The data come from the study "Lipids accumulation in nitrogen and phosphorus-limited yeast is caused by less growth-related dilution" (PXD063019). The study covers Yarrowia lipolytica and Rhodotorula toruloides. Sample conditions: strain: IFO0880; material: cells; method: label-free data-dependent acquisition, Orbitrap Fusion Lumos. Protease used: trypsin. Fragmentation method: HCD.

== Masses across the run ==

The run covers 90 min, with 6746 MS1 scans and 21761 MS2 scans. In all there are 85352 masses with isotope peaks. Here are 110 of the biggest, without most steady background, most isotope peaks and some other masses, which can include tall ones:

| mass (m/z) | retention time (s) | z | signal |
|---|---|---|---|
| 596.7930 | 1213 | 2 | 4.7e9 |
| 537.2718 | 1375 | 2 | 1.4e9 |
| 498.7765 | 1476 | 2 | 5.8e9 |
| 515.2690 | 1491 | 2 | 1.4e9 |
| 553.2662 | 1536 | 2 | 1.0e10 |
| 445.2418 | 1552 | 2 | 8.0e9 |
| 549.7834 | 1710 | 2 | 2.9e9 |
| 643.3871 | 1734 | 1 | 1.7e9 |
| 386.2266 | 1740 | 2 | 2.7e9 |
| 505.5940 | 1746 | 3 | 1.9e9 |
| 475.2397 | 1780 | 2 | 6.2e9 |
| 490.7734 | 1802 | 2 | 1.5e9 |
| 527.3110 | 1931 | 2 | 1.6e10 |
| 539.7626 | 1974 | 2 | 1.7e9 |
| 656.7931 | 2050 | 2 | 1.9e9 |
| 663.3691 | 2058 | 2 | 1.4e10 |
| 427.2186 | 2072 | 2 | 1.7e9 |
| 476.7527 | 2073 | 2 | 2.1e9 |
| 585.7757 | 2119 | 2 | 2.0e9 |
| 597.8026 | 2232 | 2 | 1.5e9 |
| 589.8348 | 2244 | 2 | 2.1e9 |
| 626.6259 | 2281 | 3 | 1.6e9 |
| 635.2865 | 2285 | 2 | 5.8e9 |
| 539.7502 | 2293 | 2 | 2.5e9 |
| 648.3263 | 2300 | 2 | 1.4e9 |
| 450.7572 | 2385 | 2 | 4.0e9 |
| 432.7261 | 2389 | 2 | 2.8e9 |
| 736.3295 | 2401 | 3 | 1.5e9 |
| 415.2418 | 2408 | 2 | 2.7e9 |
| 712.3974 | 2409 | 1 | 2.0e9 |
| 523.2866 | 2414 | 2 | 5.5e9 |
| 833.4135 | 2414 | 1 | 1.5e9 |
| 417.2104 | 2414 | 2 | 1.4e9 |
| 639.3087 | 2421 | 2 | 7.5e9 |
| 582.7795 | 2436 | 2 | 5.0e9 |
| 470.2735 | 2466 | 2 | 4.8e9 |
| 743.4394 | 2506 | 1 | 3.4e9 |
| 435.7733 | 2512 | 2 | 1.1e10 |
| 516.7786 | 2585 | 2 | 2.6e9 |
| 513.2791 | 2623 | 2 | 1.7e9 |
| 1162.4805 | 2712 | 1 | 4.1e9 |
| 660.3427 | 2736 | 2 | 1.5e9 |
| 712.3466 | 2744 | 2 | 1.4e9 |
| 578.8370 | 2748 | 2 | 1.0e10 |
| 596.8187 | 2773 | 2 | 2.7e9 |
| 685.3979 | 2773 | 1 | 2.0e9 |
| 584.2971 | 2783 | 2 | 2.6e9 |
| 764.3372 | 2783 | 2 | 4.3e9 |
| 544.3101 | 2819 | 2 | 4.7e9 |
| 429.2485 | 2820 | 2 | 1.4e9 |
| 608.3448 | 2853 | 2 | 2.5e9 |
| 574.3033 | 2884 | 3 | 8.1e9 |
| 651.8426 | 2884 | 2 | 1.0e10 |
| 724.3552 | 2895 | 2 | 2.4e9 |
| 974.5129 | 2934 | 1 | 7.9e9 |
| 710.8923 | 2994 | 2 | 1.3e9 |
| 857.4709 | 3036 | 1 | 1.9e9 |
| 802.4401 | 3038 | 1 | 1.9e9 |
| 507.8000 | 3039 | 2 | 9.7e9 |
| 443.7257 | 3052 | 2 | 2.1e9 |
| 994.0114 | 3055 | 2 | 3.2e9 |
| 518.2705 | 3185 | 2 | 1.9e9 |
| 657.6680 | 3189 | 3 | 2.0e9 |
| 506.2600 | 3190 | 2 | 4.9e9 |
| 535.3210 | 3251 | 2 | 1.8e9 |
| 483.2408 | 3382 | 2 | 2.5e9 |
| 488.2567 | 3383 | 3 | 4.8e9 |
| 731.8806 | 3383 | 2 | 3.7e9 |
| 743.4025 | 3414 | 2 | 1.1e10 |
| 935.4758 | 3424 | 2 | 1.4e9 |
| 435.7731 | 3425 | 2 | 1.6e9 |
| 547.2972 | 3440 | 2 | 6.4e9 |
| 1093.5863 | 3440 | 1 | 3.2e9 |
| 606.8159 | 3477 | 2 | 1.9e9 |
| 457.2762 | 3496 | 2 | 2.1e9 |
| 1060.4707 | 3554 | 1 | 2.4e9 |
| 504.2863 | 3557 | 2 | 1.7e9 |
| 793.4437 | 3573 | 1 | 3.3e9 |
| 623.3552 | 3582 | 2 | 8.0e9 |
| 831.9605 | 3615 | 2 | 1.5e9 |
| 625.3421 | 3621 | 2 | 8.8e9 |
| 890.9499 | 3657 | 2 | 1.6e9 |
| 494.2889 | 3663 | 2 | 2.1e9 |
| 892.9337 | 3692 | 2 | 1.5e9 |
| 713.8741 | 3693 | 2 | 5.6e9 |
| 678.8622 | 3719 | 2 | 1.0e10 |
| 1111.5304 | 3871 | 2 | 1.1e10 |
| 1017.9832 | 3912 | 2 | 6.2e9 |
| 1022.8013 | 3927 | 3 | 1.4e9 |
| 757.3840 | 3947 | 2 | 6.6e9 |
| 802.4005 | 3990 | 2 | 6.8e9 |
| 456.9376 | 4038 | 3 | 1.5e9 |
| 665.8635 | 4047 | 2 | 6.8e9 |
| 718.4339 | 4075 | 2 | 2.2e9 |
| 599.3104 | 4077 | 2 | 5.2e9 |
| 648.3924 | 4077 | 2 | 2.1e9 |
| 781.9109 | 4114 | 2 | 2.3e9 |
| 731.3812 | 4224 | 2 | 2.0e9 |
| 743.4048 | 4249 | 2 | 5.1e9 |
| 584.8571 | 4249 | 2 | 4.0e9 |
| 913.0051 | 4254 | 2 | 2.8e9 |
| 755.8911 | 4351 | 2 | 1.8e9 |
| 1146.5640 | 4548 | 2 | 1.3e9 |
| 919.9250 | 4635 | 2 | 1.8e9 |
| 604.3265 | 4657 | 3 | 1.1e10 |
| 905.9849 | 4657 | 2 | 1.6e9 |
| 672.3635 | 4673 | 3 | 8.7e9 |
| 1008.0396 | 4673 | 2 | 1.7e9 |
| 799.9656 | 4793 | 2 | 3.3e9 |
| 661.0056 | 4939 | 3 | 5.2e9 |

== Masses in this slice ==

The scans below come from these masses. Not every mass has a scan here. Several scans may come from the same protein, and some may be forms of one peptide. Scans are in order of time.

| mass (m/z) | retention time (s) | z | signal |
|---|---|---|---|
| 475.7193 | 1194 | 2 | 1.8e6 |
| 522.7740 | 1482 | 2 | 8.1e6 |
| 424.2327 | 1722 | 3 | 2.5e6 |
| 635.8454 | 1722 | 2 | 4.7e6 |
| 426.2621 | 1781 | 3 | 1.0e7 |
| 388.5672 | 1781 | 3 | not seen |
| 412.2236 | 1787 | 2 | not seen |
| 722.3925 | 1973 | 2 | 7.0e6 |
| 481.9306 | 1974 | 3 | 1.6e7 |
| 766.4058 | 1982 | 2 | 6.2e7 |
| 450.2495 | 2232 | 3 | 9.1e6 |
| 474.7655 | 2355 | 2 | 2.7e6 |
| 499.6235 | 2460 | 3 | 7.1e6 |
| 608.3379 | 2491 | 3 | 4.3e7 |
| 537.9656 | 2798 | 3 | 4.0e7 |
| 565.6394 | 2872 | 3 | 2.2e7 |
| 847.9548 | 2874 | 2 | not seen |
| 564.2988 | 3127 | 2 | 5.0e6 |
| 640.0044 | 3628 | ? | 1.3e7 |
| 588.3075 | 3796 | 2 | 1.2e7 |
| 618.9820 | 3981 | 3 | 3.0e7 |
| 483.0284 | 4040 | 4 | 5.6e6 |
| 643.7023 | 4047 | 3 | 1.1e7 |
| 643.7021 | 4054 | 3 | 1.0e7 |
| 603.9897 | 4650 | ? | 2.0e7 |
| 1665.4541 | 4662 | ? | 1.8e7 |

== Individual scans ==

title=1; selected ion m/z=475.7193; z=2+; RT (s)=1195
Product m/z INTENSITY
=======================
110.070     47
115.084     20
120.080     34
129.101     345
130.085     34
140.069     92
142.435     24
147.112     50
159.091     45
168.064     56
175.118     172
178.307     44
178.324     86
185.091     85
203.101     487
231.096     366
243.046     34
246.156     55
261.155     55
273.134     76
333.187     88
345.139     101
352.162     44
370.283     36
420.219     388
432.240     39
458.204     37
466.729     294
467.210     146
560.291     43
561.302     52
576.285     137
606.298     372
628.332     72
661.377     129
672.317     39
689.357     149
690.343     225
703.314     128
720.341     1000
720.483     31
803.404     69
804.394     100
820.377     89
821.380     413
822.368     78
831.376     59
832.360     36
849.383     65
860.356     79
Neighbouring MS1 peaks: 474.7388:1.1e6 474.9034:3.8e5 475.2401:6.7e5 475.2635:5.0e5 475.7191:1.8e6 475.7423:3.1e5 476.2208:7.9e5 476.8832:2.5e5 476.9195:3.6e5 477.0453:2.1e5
Ion assignments:
ion	m/z
y1 +R	175.118
y2 +A	246.156
y3 +S	333.187
y4 +S	420.219
y5 +W	606.298
y6 +N	720.341
y7 +E	849.383
b2 +TE	231.096
b3 +N	345.139
y6-NH3	703.314
y6-NH3^2+	352.162
y7-H2O	831.376
y7-NH3	832.360
a2	203.101
parent-NH3^2+	467.210
imm W	159.091
Ranking:
1) TENWSSAR, probability 0.99

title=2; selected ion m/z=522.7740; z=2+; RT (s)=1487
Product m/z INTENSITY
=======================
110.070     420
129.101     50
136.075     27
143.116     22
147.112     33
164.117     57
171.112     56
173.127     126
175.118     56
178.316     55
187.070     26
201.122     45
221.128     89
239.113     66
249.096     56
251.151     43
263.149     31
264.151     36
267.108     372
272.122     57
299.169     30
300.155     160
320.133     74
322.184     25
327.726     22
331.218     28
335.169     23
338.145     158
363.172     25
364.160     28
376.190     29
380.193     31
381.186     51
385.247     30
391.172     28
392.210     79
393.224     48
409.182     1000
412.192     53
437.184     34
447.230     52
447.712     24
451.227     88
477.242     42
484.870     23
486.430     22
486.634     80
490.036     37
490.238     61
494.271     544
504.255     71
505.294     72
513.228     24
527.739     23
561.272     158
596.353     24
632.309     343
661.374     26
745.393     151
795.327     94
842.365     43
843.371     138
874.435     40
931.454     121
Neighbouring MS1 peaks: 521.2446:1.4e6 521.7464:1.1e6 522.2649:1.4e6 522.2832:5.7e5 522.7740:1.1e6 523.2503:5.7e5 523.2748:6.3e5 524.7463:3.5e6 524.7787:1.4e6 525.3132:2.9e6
Ion assignments:
ion	m/z
y1 +R	175.118
y3 +NS	376.190
y4 +A	447.230
y5 +N	561.272
y6 +A	632.309
y7 +I	745.393
y8 +E	874.435
y9 +G	931.454
b2 +LG	171.112
b3 +E	300.155
a2	143.116
Ranking:
1) LGEIANANSR, probability 0.99

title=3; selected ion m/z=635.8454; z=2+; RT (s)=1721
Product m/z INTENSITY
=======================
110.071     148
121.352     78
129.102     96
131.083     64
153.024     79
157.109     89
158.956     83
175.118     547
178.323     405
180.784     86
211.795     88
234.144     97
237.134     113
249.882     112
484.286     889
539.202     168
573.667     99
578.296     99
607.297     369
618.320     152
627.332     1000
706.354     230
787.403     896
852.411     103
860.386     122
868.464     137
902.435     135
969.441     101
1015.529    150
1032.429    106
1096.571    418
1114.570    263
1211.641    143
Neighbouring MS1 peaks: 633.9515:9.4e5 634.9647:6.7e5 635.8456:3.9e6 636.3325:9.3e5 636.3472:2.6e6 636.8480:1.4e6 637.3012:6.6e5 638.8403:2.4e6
Ion assignments:
ion	m/z
y1 +R	175.118
y7	787.403
y8 +D	902.435
y9 +I	1015.529
y10 +V	1114.570
b4	484.286
b8	868.464
b10 +VE	1096.571
y1-H2O	157.109
parent-NH3^2+	627.332
Ranking:
1) RVIDVGNNVER, probability 0.98

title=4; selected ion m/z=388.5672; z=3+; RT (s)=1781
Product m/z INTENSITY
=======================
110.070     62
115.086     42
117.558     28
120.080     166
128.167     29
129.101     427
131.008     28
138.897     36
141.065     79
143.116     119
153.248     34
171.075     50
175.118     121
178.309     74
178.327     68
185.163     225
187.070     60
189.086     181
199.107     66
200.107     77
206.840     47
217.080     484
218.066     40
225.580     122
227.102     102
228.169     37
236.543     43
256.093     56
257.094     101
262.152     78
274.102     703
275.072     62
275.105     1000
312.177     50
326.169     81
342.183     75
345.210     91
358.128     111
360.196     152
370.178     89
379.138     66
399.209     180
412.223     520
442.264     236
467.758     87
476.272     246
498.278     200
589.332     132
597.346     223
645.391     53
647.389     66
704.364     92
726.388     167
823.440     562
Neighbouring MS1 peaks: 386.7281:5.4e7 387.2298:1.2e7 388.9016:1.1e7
Ion assignments:
ion	m/z
y1 +R	175.118
y2 +S	262.152
y3 +H	399.209
y3^2+	200.107
y4 +V	498.278
y5 +V	597.346
y6 +E	726.388
y7 +P	823.440
y7^2+	412.223
y8^2+ +K	476.272
y8-NH3^2+	467.758
a2	185.163
internal PEV	326.169
imm H	110.070
Ranking:
1) IVKPEVVHSR, probability 0.99

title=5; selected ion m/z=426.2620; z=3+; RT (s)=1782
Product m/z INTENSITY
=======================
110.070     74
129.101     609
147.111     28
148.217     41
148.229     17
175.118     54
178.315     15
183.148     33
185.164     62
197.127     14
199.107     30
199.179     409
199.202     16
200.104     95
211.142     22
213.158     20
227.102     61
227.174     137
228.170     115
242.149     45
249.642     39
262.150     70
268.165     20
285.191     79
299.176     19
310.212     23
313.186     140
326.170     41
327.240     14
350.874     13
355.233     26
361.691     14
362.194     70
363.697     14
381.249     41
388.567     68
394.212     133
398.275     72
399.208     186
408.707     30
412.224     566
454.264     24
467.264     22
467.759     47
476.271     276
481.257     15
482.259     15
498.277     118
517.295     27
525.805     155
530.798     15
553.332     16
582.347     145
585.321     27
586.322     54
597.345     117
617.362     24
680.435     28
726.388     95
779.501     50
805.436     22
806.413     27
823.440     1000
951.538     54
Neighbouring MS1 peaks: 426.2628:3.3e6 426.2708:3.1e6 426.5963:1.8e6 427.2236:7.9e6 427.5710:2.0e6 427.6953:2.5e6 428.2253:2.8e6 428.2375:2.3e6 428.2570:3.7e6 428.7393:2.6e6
Relative to scan 4, the neutral mass is about 113.08 Da heavier. The peaks in common include scan 4's y2, y3, y4, y5, y6, y7, y7^2+ and y8^2+.
Ion assignments:
ion	m/z
y1 +R	175.118
y2 +S	262.150
y3 +H	399.208
y4 +V	498.277
y4^2+	249.642
y5 +V	597.345
y5^2+	299.176
y6 +E	726.388
y6^2+	363.697
y7 +P	823.440
y7^2+	412.224
y8 +K	951.538
y8^2+	476.271
y9^2+ +V	525.805
y9^3+	350.874
y10^2+ +I	582.347
y10^3+	388.567
b2 +II	227.174
b6	680.435
b7 +V	779.501
y7-H2O	805.436
y7-NH3	806.413
y8-H2O^2+	467.264
y8-NH3^2+	467.759
y9-NH3^2+	517.295
b7-H2O^2+	381.249
a2	199.179
internal IV-CO	185.164
internal PE-CO	199.107
internal IV	213.158
internal PE	227.102
internal VK	228.170
internal PEV	326.170
internal VKPE	454.264
imm H	110.070
Ranking:
1) IIVKPEVVHSR, probability 0.99

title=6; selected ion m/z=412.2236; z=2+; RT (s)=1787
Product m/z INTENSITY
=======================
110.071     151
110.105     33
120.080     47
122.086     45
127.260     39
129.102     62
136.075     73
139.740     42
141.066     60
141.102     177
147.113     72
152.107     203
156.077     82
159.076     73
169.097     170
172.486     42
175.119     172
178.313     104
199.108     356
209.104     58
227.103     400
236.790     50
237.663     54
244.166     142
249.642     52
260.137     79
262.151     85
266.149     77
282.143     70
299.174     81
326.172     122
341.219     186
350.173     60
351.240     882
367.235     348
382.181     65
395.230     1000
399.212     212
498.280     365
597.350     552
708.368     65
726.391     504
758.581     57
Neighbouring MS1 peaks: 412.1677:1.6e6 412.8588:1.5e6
Compared with scan 4, the neutral mass is about 340.25 Da lighter. Shared peaks include scan 4's y1, y2, y3, y4, y5 and y6.
Ion assignments:
ion	m/z
y1 +R	175.119
y2 +S	262.151
y3 +H	399.212
y4 +V	498.280
y4^2+	249.642
y5 +V	597.350
y5^2+	299.174
y6 +E	726.391
b2 +PE	227.103
b3 +V	326.172
y3-NH3	382.181
a2	199.108
imm H	110.071
Ranking:
1) PEVVHSR, probability 0.99

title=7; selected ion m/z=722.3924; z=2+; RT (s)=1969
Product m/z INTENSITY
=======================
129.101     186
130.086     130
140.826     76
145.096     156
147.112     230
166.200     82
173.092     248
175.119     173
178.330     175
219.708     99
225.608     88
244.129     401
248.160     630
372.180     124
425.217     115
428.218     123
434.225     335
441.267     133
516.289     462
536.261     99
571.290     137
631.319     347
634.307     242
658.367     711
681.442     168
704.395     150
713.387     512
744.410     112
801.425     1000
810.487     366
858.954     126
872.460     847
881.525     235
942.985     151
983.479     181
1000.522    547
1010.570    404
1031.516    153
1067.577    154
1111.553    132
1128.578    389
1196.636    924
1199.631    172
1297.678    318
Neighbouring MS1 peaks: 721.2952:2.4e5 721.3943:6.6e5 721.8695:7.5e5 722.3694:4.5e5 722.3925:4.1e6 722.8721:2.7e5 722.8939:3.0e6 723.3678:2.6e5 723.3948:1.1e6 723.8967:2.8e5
Ion assignments:
ion	m/z
y1 +K	147.112
y2 +T	248.160
y4 +GE	434.225
y6 +AE	634.307
b7	681.442
b8 +E	810.487
b9 +A	881.525
b9^2+	441.267
b10 +E	1010.570
b11 +G	1067.577
b12 +E	1196.636
b13 +T	1297.678
y1-H2O	129.101
y1-NH3	130.086
y11-NH3	1128.578
y12-NH3	1199.631
parent-H2O^2+	713.387
Ranking:
1) RAAIVAVEAEGETK, probability 0.99
Probable co-eluting peptide: TAAAQQAGLDGGLNR (2+), giving b2 173.092, y1 175.119, b3 244.129, y5 516.289, y6 631.319, y8 801.425, y9 872.460, y10 1000.522

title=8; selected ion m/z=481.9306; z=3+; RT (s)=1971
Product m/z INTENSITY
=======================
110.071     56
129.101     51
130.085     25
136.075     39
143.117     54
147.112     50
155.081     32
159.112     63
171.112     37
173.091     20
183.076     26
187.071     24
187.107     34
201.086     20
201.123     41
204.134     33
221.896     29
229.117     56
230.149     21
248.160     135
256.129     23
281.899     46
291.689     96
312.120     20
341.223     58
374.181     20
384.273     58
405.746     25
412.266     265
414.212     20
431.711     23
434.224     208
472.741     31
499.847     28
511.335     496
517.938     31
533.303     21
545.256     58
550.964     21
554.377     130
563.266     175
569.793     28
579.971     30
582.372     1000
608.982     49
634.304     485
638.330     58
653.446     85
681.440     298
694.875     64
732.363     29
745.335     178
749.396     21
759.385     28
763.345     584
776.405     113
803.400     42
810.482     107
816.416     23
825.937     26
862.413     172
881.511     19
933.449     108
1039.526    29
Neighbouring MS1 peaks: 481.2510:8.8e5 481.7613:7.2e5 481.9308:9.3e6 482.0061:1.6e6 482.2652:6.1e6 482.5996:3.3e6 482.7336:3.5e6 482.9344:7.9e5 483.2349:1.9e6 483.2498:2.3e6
Same neutral mass as scan 7, at another charge and at about the same time. Shared peaks include that scan's b7, b8, b9, y1, y2, y4 and y6.
Ion assignments:
ion	m/z
y1 +K	147.112
y2 +T	248.160
y4 +GE	434.224
y5 +E	563.266
y6 +A	634.304
y7 +E	763.345
y8 +V	862.413
y8^2+	431.711
y9 +A	933.449
b4	412.266
b5 +V	511.335
b6 +A	582.372
b6^2+	291.689
b7 +V	681.440
b7^2+	341.223
b8 +E	810.482
b8^2+	405.746
b9 +A	881.511
y1-H2O	129.101
y1-NH3	130.085
y2-H2O	230.149
y5-H2O	545.256
y7-H2O	745.335
a4	384.273
a6	554.377
a7	653.446
internal VA-CO	143.117
internal VA	171.112
internal EA-CO	173.091
internal EA-H2O	183.076
internal EG	187.071
internal EA	201.086
internal VE-CO	201.123
internal VE	229.117
Ranking:
1) RAAIVAVEAEGETK, probability 0.99

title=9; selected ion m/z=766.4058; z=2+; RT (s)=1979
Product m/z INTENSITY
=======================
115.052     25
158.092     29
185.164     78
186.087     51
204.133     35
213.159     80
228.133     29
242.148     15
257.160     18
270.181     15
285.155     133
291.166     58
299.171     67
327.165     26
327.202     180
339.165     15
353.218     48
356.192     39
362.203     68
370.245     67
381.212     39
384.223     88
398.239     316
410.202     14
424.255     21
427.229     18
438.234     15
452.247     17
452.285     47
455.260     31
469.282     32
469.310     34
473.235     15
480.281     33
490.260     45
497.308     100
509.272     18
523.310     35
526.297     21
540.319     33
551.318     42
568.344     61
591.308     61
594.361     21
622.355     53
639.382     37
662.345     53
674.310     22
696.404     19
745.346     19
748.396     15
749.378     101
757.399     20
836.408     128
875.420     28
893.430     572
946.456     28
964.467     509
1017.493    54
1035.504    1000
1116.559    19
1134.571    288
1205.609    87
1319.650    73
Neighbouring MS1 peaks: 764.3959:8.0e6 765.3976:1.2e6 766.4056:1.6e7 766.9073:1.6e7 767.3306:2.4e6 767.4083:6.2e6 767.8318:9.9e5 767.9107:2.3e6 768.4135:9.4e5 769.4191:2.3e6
Ion assignments:
ion	m/z
y2 +GK	204.133
y3 +S	291.166
y4 +A	362.203
y5 +Q	490.260
y6 +T	591.308
y7 +A	662.345
y8 +S	749.378
y9 +S	836.408
y10 +G	893.430
y11 +A	964.467
y12 +A	1035.504
y13 +V	1134.571
y14 +A	1205.609
y15 +N	1319.650
b2 +VL	213.159
b3 +N	327.202
b4 +A	398.239
b5 +V	497.308
b6 +A	568.344
b7 +A	639.382
b8 +G	696.404
y5-NH3	473.235
y10-H2O	875.420
y11-H2O	946.456
y12-H2O	1017.493
y13-H2O	1116.559
b4-NH3	381.212
b5-NH3	480.281
b6-NH3	551.318
b7-NH3	622.355
a2	185.164
a4	370.245
a5	469.310
parent-H2O^2+	757.399
internal NA-CO	158.092
internal NA	186.087
internal LN	228.133
internal AVA	242.148
internal NAV	285.155
internal LNA	299.171
internal NAVA	356.192
Ranking:
1) VLNAVAAGSSATQASGK, probability 0.99

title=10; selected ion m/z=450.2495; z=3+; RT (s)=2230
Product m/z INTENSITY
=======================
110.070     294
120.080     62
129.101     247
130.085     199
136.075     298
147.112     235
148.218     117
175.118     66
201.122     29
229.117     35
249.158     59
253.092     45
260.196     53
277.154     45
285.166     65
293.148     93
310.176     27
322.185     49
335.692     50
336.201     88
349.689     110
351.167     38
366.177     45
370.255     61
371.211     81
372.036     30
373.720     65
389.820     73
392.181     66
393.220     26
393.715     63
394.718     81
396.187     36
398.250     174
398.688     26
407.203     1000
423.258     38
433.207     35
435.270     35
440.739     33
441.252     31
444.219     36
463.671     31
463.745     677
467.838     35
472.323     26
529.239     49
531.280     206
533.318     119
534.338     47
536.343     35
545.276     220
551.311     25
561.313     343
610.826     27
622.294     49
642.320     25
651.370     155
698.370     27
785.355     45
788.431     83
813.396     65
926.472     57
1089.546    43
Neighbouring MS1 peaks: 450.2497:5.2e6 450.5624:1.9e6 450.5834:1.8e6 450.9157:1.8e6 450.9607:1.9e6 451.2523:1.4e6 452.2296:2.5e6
Ion assignments:
ion	m/z
y1 +K	147.112
y2 +L	260.196
y3 +Y	423.258
y4 +L	536.343
y5 +D	651.370
y6 +H	788.431
y6^2+	394.718
b2 +RQ	285.166
b3 +L	398.250
b4 +Y	561.313
b5 +H	698.370
b5^2+	349.689
b6 +D	813.396
b6^2+	407.203
b7^2+ +L	463.745
b8 +Y	1089.546
b8^2+	545.276
y1-H2O	129.101
y1-NH3	130.085
b6-NH3^2+	398.688
a3	370.255
a4	533.318
internal DL-CO	201.122
internal DL	229.117
internal LY-CO	249.158
internal HD	253.092
internal LY	277.154
internal HDL	366.177
internal DLY	392.181
internal LYHD	529.239
imm H	110.070
imm Y	136.075
Ranking:
1) RQLYHDLYLK, probability 0.99

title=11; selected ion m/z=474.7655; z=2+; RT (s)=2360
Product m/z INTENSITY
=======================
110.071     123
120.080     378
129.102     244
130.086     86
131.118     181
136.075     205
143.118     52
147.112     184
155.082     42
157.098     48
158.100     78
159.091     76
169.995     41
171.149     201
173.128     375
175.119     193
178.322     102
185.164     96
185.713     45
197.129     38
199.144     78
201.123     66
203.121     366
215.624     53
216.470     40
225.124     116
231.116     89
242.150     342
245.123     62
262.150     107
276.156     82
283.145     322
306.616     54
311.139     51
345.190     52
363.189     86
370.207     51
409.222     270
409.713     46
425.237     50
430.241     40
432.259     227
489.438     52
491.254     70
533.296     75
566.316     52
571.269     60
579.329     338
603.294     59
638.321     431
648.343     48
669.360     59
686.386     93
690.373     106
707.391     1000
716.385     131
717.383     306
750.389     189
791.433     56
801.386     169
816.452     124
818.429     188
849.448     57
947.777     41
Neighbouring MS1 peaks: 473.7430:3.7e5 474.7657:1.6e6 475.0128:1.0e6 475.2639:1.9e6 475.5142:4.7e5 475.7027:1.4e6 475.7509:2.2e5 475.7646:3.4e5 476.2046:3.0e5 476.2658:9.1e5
Ion assignments:
ion	m/z
y1 +R	175.119
y2 +S	262.150
y4 +GI	432.259
y5 +F	579.329
y6 +Q	707.391
b2 +LQ	242.150
b3 +Q	370.207
y2-NH3	245.123
y6-H2O^2+	345.190
y7-NH3	818.429
y7-H2O^2+	409.222
y7-NH3^2+	409.713
b2-NH3	225.124
b6-H2O	669.360
imm F	120.080
Ranking:
1) LQQFGISR, probability 0.70

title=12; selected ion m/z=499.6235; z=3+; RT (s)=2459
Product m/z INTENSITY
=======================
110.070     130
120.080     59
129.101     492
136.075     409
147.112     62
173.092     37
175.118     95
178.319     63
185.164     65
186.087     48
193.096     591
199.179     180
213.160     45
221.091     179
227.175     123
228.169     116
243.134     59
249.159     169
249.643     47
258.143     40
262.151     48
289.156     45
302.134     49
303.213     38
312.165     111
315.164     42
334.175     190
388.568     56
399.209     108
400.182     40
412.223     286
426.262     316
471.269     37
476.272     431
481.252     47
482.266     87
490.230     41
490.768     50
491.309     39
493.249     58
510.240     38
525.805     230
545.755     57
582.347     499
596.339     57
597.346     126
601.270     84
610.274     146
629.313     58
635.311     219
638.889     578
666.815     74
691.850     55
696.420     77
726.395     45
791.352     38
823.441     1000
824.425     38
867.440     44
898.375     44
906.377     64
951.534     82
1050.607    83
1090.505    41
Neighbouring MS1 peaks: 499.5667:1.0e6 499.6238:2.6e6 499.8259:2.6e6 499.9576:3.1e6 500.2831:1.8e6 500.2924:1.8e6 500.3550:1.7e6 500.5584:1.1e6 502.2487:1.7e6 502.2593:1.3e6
Relative to scan 5, this peptide measures about 220.08 Da heavier. Shared peaks include scan 5's y6, y7, y7^2+, y8, y8^2+, y9^2+, y10^2+ and y10^3+.
Ion assignments:
ion	m/z
y1 +R	175.118
y2 +S	262.151
y3 +H	399.209
y4^2+ +V	249.643
y5 +V	597.346
y6 +E	726.395
y7 +P	823.441
y7^2+	412.223
y8 +K	951.534
y8^2+	476.272
y9 +V	1050.607
y9^2+	525.805
y10^2+ +I	582.347
y10^3+	388.568
y11^2+ +I	638.889
y11^3+	426.262
b2 +GY	221.091
b3 +I	334.175
y4-NH3	481.252
a2	193.096
internal IV-CO	185.164
internal II-CO	199.179
internal IV	213.160
internal II	227.175
internal VK	228.169
imm H	110.070
imm Y	136.075
Ranking:
1) GYIIVKPEVVHSR, probability 0.99

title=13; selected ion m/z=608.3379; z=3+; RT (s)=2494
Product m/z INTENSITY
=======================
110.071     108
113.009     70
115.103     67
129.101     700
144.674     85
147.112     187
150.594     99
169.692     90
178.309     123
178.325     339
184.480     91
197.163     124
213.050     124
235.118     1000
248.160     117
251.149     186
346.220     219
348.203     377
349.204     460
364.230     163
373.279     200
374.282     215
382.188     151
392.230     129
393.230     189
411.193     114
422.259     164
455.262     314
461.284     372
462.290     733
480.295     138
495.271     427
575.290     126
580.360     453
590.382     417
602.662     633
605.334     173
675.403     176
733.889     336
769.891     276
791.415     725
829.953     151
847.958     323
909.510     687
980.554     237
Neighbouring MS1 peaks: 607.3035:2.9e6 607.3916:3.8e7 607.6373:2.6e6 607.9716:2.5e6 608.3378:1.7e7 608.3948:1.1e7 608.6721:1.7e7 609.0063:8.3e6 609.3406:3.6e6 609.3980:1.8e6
Ion assignments:
ion	m/z
y1 +K	147.112
y2 +T	248.160
y6	675.403
y8 +PH	909.510
y8^2+	455.262
y9 +A	980.554
y11^2+ +TQ	605.334
y15^2+	791.415
y16^2+ +I	847.958
y1-H2O	129.101
b16-H2O^2+	829.953
parent-NH3^3+	602.662
imm H	110.071
Ranking:
1) KIDGTVTQAPHSLLNTK, probability 0.99

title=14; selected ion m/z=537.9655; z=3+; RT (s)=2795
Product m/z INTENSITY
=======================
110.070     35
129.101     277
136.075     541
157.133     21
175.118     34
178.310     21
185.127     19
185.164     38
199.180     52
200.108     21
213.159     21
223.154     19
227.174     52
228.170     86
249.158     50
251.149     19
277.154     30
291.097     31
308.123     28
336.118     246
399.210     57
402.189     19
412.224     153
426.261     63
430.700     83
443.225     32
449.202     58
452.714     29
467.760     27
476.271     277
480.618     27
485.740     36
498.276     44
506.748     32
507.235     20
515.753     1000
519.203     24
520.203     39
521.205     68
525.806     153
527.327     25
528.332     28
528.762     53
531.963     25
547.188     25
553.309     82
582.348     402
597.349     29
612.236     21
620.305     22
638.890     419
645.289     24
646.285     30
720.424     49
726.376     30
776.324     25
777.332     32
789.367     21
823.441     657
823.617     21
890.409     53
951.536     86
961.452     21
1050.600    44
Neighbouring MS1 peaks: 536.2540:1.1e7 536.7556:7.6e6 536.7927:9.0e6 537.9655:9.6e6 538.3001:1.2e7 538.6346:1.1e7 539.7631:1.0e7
Compared with scan 12, the neutral mass is about 115.03 Da heavier. Recurring here: scan 12's y7^2+, y8, y8^2+, y9, y9^2+, y10^2+, y11^2+ and y11^3+. Shifted by that mass: that scan's b2 to 336.118 (b3 here), b3 to 449.202 (b4 here).
Ion assignments:
ion	m/z
y1 +R	175.118
y3 +HS	399.210
y3^2+	200.108
y4 +V	498.276
y5 +V	597.349
y7 +PE	823.441
y7^2+	412.224
y8 +K	951.536
y8^2+	476.271
y9 +V	1050.600
y9^2+	525.806
y10^2+ +I	582.348
y11^2+ +I	638.890
y11^3+	426.261
y12^2+ +Y	720.424
y12^3+	480.618
b3 +DGY	336.118
b4 +I	449.202
y8-NH3^2+	467.760
a3	308.123
parent-H2O^3+	531.963
internal IV-CO	185.164
internal II-CO	199.180
internal IV	213.159
internal II	227.174
internal VK	228.170
internal YI-CO	249.158
internal YI	277.154
imm H	110.070
imm Y	136.075
Ranking:
1) DGYIIVKPEVVHSR, probability 0.99

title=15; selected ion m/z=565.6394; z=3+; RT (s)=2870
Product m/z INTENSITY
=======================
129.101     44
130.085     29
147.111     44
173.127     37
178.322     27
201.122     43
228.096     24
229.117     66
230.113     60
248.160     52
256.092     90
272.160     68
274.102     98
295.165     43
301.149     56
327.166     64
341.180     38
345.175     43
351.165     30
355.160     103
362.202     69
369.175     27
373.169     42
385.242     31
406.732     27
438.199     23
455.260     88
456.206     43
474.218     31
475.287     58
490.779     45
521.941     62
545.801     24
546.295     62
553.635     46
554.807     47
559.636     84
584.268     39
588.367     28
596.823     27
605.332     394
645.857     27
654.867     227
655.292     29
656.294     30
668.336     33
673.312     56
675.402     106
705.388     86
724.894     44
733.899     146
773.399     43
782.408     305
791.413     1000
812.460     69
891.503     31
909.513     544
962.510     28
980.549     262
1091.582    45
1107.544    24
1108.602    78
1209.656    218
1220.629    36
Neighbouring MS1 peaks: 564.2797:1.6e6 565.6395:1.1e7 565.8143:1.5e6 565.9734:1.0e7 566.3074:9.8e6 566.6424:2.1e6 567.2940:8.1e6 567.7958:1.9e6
Against scan 13, this peptide measures about 128.10 Da lighter. The peaks in common include scan 13's y1, y2, y6, y8, y8^2+, y9, y11^2+ and y15^2+.
Ion assignments:
ion	m/z
y1 +K	147.111
y2 +T	248.160
y3 +N	362.202
y4 +L	475.287
y5 +L	588.367
y6 +S	675.402
y7 +H	812.460
y7^2+	406.732
y8 +P	909.513
y8^2+	455.260
y9 +A	980.549
y9^2+	490.779
y10 +Q	1108.602
y10^2+	554.807
y11 +T	1209.656
y11^2+	605.332
y12^2+ +V	654.867
y13^2+ +T	705.388
y14^2+ +G	733.899
y15^2+ +D	791.413
b2 +ID	229.117
b11	1107.544
b12 +L	1220.629
y1-H2O	129.101
y1-NH3	130.085
y3-NH3	345.175
y8-H2O	891.503
y10-NH3	1091.582
y10-H2O^2+	545.801
y10-NH3^2+	546.295
y11-NH3^2+	596.823
y12-H2O^2+	645.857
y14-H2O^2+	724.894
y15-H2O^2+	782.408
b4-H2O	369.175
a2	201.122
parent-H2O^3+	559.636
internal TQ	230.113
internal DGT-H2O	256.092
internal DGT	274.102
internal TQA	301.149
internal DGTV	373.169
Ranking:
1) IDGTVTQAPHSLLNTK, probability 0.99

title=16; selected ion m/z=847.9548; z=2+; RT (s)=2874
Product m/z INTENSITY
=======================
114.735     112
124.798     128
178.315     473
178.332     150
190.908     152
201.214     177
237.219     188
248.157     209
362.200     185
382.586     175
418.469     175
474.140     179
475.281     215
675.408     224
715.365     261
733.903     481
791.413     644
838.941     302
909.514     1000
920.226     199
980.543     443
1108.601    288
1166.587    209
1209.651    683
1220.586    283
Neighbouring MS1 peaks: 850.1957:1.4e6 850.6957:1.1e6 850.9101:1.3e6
Same neutral mass as scan 15, in a different charge state and at about the same time. The peaks in common include that scan's y4, y6, y8, y9, y10, y11, y14^2+ and y15^2+.
Ion assignments:
ion	m/z
y2 +TK	248.157
y3 +N	362.200
y4 +L	475.281
y6 +SL	675.408
y8 +PH	909.514
y9 +A	980.543
y10 +Q	1108.601
y11 +T	1209.651
y14^2+ +GTV	733.903
y15^2+ +D	791.413
b7	715.365
parent-H2O^2+	838.941
Ranking:
1) IDGTVTQAPHSLLNTK, probability 0.99

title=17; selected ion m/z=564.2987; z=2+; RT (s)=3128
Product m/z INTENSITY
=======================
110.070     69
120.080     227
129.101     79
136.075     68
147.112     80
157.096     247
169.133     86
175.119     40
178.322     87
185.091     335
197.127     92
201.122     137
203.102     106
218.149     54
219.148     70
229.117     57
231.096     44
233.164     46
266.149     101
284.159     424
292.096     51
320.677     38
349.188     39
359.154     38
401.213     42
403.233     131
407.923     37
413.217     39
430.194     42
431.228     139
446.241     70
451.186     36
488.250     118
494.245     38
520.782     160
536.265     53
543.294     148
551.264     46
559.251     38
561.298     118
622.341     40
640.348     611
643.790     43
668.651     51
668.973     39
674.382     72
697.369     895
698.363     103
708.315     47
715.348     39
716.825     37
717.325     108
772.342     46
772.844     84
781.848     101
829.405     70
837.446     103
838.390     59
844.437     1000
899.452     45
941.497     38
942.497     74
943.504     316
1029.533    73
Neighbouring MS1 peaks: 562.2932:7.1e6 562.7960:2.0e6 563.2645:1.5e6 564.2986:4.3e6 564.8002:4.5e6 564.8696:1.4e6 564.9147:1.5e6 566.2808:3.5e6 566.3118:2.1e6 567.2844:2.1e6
Ion assignments:
ion	m/z
y1 +K	147.112
y2 +A	218.149
y3 +M	349.188
y4 +P	446.241
y5 +P	543.294
y6 +P	640.348
y6^2+	320.677
y7 +G	697.369
y8 +F	844.437
y9 +V	943.504
y10^2+ +P	520.782
b2 +SP	185.091
b3 +V	284.159
b4 +F	431.228
b5 +G	488.250
y1-H2O	129.101
y2-NH3	201.122
b3-H2O	266.149
b4-H2O	413.217
a2	157.096
a4	403.233
internal PV-CO	169.133
internal PV	197.127
internal PPPMA	494.245
imm F	120.080
Ranking:
1) SPVFGPPPMAK, probability 0.99

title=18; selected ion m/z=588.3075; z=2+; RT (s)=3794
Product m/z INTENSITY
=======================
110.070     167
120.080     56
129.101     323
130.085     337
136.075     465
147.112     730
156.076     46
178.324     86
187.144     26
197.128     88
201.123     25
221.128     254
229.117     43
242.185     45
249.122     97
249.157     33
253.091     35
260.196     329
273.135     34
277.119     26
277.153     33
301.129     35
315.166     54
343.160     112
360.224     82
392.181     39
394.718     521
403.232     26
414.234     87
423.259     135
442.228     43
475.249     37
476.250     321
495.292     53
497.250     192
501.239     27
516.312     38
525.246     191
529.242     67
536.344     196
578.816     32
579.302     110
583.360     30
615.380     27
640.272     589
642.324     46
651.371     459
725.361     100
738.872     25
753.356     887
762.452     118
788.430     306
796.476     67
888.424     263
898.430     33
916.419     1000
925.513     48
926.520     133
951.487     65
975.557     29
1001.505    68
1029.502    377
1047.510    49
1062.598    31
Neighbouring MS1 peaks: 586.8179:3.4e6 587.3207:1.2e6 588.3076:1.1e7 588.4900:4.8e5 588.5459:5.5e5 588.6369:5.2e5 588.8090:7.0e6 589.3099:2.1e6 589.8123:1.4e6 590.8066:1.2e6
Compared with scan 10, this peptide measures about 173.13 Da lighter. Recurring here: scan 10's y1, y2, y3, y4, y5, y6 and y6^2+. Moved by the same mass: that scan's b5 to 525.246 (b4 here), b6 to 640.272 (b5 here), b8 to 916.419 (b7 here).
Ion assignments:
ion	m/z
y1 +K	147.112
y2 +L	260.196
y3 +Y	423.259
y4 +L	536.344
y5 +D	651.371
y6 +H	788.430
y6^2+	394.718
y7 +Y	951.487
y7^2+	476.250
b4	525.246
b5 +D	640.272
b6 +L	753.356
b7 +Y	916.419
b8 +L	1029.502
y1-H2O	129.101
y1-NH3	130.085
y2-H2O	242.185
a2	197.128
a4	497.250
a6	725.361
a7	888.424
a8	1001.505
parent-H2O^2+	579.302
internal DL-CO	201.123
internal DL	229.117
internal HD	253.091
internal YH-CO	273.135
internal LY	277.153
internal YH	301.129
internal DLY	392.181
internal LYHD	529.242
imm H	110.070
imm Y	136.075
Ranking:
1) [Gln->pyro-Glu]-QLYHDLYLK, probability 0.99

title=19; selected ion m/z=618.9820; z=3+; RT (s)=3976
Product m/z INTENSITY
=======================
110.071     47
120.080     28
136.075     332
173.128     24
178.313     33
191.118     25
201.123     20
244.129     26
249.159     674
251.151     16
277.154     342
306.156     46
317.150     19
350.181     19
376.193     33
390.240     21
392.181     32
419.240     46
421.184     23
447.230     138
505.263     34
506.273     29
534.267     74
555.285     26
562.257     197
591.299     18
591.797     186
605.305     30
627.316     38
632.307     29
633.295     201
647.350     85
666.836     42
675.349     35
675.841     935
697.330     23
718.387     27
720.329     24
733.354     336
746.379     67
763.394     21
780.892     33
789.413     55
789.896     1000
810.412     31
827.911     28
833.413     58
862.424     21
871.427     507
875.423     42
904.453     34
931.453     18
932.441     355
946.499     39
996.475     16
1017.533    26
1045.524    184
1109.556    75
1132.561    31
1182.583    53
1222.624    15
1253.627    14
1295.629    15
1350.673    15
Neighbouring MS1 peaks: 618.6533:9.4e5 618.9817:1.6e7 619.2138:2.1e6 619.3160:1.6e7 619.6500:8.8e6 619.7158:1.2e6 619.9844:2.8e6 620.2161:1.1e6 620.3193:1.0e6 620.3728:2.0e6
Ion assignments:
ion	m/z
y3 +NSR	376.193
y4 +A	447.230
y5 +N[Deamidated]	562.257
y6 +A	633.295
y6^2+	317.150
y7 +I	746.379
y8 +E	875.423
y9 +G	932.441
y10 +L	1045.524
y11 +H	1182.583
y11^2+	591.797
y12 +A	1253.627
y12^2+	627.316
y13 +P	1350.673
y13^2+	675.841
y14^2+ +D	733.354
y15^2+ +L	789.896
y16^2+ +Y	871.427
b2 +IY	277.154
b3 +L	390.240
b4 +D	505.263
b7 +PAH	810.412
b10 +LGE	1109.556
b10^2+	555.285
b12^2+ +IA	647.350
y13-H2O^2+	666.836
y15-H2O^2+	780.892
y16-H2O^2+	862.424
a2	249.159
internal HL	251.151
internal PAH	306.156
internal YLD	392.181
internal PAHL	419.240
internal DPAH	421.184
internal PAHLGE	605.305
imm H	110.071
imm Y	136.075
Ranking:
1) IYLDPAHLGEIAN[Deamidated]ANSR, probability 0.99

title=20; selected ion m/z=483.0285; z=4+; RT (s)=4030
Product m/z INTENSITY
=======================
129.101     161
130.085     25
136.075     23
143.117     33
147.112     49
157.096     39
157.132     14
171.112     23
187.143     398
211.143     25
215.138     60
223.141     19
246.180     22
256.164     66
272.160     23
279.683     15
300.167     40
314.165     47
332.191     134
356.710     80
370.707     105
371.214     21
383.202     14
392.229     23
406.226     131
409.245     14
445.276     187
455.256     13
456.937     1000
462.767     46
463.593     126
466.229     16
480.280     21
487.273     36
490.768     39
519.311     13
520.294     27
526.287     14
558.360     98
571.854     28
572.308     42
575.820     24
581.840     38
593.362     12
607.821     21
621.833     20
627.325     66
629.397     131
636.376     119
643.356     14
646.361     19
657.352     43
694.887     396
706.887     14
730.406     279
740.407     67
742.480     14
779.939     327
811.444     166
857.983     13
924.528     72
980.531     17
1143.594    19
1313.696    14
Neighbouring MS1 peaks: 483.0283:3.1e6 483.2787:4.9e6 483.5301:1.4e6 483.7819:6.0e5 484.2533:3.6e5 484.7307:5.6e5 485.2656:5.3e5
Ion assignments:
ion	m/z
y1 +K	147.112
y2 +V	246.180
y3 +Y	409.245
y4 +A	480.280
y5 +I	593.362
y9^2+	581.840
y10^2+ +E	646.361
y11^2+ +P	694.887
y11^3+	463.593
y12^2+ +A	730.406
y12^3+	487.273
y13^2+ +V	779.939
y13^3+	520.294
y15^2+ +GV	857.983
b2 +TL	215.138
b3 +G	272.160
y1-H2O	129.101
y1-NH3	130.085
a2	187.143
internal GVV	256.164
imm Y	136.075
Ranking:
1) TLGVVAPELRHYIAYVK, probability 0.99

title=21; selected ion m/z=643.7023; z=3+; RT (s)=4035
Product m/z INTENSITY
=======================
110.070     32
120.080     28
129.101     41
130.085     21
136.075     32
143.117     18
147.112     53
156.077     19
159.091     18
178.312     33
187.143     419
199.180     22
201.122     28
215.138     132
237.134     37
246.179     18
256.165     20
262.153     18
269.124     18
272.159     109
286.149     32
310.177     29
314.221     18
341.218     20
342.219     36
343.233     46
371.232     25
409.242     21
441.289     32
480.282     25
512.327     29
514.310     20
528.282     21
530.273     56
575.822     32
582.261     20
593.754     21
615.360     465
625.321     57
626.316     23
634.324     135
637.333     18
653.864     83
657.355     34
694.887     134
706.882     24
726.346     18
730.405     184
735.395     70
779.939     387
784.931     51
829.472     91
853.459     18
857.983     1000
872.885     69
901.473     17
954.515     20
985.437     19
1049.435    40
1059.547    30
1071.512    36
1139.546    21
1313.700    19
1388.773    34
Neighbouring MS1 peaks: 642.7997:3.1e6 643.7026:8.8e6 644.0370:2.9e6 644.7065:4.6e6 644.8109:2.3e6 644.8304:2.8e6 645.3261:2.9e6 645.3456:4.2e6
Same neutral mass as scan 20, in a different charge state and at about the same time. Shared peaks include scan 20's y1, y2, y3, y4, y11^2+, y12^2+, y13^2+ and y15^2+.
Ion assignments:
ion	m/z
y1 +K	147.112
y2 +V	246.179
y3 +Y	409.242
y4 +A	480.282
y11	1388.773
y11^2+	694.887
y12^2+ +A	730.405
y13^2+ +V	779.939
y14^2+ +V	829.472
y15^2+ +G	857.983
b2 +TL	215.138
b3 +G	272.159
b4 +V	371.232
y1-H2O	129.101
y1-NH3	130.085
a2	187.143
a4	343.233
internal GVV	256.165
imm H	110.070
imm Y	136.075
Ranking:
1) TLGVVAPELRHYIAYVK, probability 0.99

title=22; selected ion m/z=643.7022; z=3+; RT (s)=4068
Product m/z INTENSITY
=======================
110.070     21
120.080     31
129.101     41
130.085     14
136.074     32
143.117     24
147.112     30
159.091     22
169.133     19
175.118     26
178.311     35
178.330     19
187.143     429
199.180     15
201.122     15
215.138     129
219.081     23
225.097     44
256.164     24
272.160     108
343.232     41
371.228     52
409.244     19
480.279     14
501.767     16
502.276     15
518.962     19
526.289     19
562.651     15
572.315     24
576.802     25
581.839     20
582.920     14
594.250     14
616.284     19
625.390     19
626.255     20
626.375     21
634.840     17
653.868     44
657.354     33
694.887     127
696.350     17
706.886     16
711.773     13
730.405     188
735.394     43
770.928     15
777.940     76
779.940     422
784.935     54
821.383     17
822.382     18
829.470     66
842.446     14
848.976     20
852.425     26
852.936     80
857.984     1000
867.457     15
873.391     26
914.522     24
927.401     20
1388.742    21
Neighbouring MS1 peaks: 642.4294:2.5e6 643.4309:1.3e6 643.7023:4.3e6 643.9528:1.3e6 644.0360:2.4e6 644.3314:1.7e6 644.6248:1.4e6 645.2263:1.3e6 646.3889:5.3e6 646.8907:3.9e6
Same neutral mass as scan 20, in a different charge state. The peaks in common include that scan's y1, y3, y4, y9^2+, y11^2+, y12^2+, y13^2+ and y15^2+.
Ion assignments:
ion	m/z
y1 +K	147.112
y3 +YV	409.244
y4 +A	480.279
y9^2+	581.839
y11^2+ +PE	694.887
y12^2+ +A	730.405
y13^2+ +V	779.940
y14^2+ +V	829.470
y15^2+ +G	857.984
y16^2+ +L	914.522
b2 +TL	215.138
b3 +G	272.160
b4 +V	371.228
y1-H2O	129.101
y1-NH3	130.085
y13-H2O^2+	770.928
y15-H2O^2+	848.976
a2	187.143
a4	343.232
internal GVV	256.164
imm H	110.070
imm Y	136.074
Ranking:
1) TLGVVAPELRHYIAYVK, probability 0.99

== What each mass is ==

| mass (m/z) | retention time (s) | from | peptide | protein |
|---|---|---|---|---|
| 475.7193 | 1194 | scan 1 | TENWSSAR | methylisocitrate lyase (A0A0K3CIB4) |
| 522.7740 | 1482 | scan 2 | LGEIANANSR | 60S ribosomal protein l19 (A0A511K6X1) |
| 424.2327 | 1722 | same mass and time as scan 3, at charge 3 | RVIDVGNNVER | NAD(P)-binding protein (A0A2T0A4L0) |
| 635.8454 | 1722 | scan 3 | RVIDVGNNVER | NAD(P)-binding protein (A0A2T0A4L0) |
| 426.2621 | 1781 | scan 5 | IIVKPEVVHSR | 60S ribosomal protein l19 (A0A511K6X1) |
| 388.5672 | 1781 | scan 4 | IVKPEVVHSR | 60S ribosomal protein l19 (A0A511K6X1) |
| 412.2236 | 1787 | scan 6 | PEVVHSR | 60S ribosomal protein l19 (A0A511K6X1) |
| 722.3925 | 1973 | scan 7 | RAAIVAVEAEGETK | 60S ribosomal protein l19 (A0A511K6X1) |
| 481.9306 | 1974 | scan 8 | RAAIVAVEAEGETK | 60S ribosomal protein l19 (A0A511K6X1) |
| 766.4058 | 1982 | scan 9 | VLNAVAAGSSATQASGK | methylisocitrate lyase (A0A0K3CIB4) |
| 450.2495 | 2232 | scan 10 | RQLYHDLYLK | 60S ribosomal protein l19 (A0A511K6X1) |
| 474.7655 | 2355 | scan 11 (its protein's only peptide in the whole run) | LQQFGISR (uncertain) | RHTO0S01e14334g1_1 (A0A061AEW0), if the peptide is right (rests on one peptide) |
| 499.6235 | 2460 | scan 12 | GYIIVKPEVVHSR | 60S ribosomal protein l19 (A0A511K6X1) |
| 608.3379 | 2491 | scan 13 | KIDGTVTQAPHSLLNTK | Mechanosensitive ion channel protein (A0A0K3CB35) |
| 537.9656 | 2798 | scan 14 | DGYIIVKPEVVHSR | 60S ribosomal protein l19 (A0A511K6X1) |
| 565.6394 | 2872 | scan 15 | IDGTVTQAPHSLLNTK | Mechanosensitive ion channel protein (A0A0K3CB35) |
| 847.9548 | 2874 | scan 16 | IDGTVTQAPHSLLNTK | Mechanosensitive ion channel protein (A0A0K3CB35) |
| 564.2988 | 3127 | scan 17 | SPVFGPPPMAK | NAD(P)-binding protein (A0A2T0A4L0) |
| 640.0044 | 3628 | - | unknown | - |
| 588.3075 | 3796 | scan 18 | [Gln->pyro-Glu]-QLYHDLYLK | 60S ribosomal protein l19 (A0A511K6X1) |
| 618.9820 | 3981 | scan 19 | IYLDPAHLGEIAN[Deamidated]ANSR | 60S ribosomal protein l19 (A0A511K6X1) |
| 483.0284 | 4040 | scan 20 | TLGVVAPELRHYIAYVK | Mechanosensitive ion channel protein (A0A0K3CB35) |
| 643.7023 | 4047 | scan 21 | TLGVVAPELRHYIAYVK | Mechanosensitive ion channel protein (A0A0K3CB35) |
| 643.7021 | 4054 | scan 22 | TLGVVAPELRHYIAYVK | Mechanosensitive ion channel protein (A0A0K3CB35) |
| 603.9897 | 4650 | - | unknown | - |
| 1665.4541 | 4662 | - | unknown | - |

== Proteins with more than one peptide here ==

- Scans 1 and 9: 2 peptides of methylisocitrate lyase (FGENESH: predicted gene_5.362, A0A0K3CIB4). These scans cover residues 767-774 and 1458-1474 of its 1481 residues.
- Scans 2, 4, 5, 6, 7, 8, 10, 12, 14, 18 and 19: 10 peptides of 60S ribosomal protein l19 (Rt10032_c01g0106, A0A511K6X1). These scans cover residues 22-38, 47-60, 117-126 and 188-201 of its 202 residues.
- Scans 3 and 17: 2 peptides of NAD(P)-binding protein (AAT19DRAFT_15698, A0A2T0A4L0). These scans cover residues 131-141 and 170-180 of its 347 residues.
- Scans 13, 15, 16, 20, 21 and 22: 3 peptides of Mechanosensitive ion channel protein (FGENESH: predicted gene_3.62, A0A0K3CB35). These scans cover residues 381-397 and 740-756 of its 939 residues.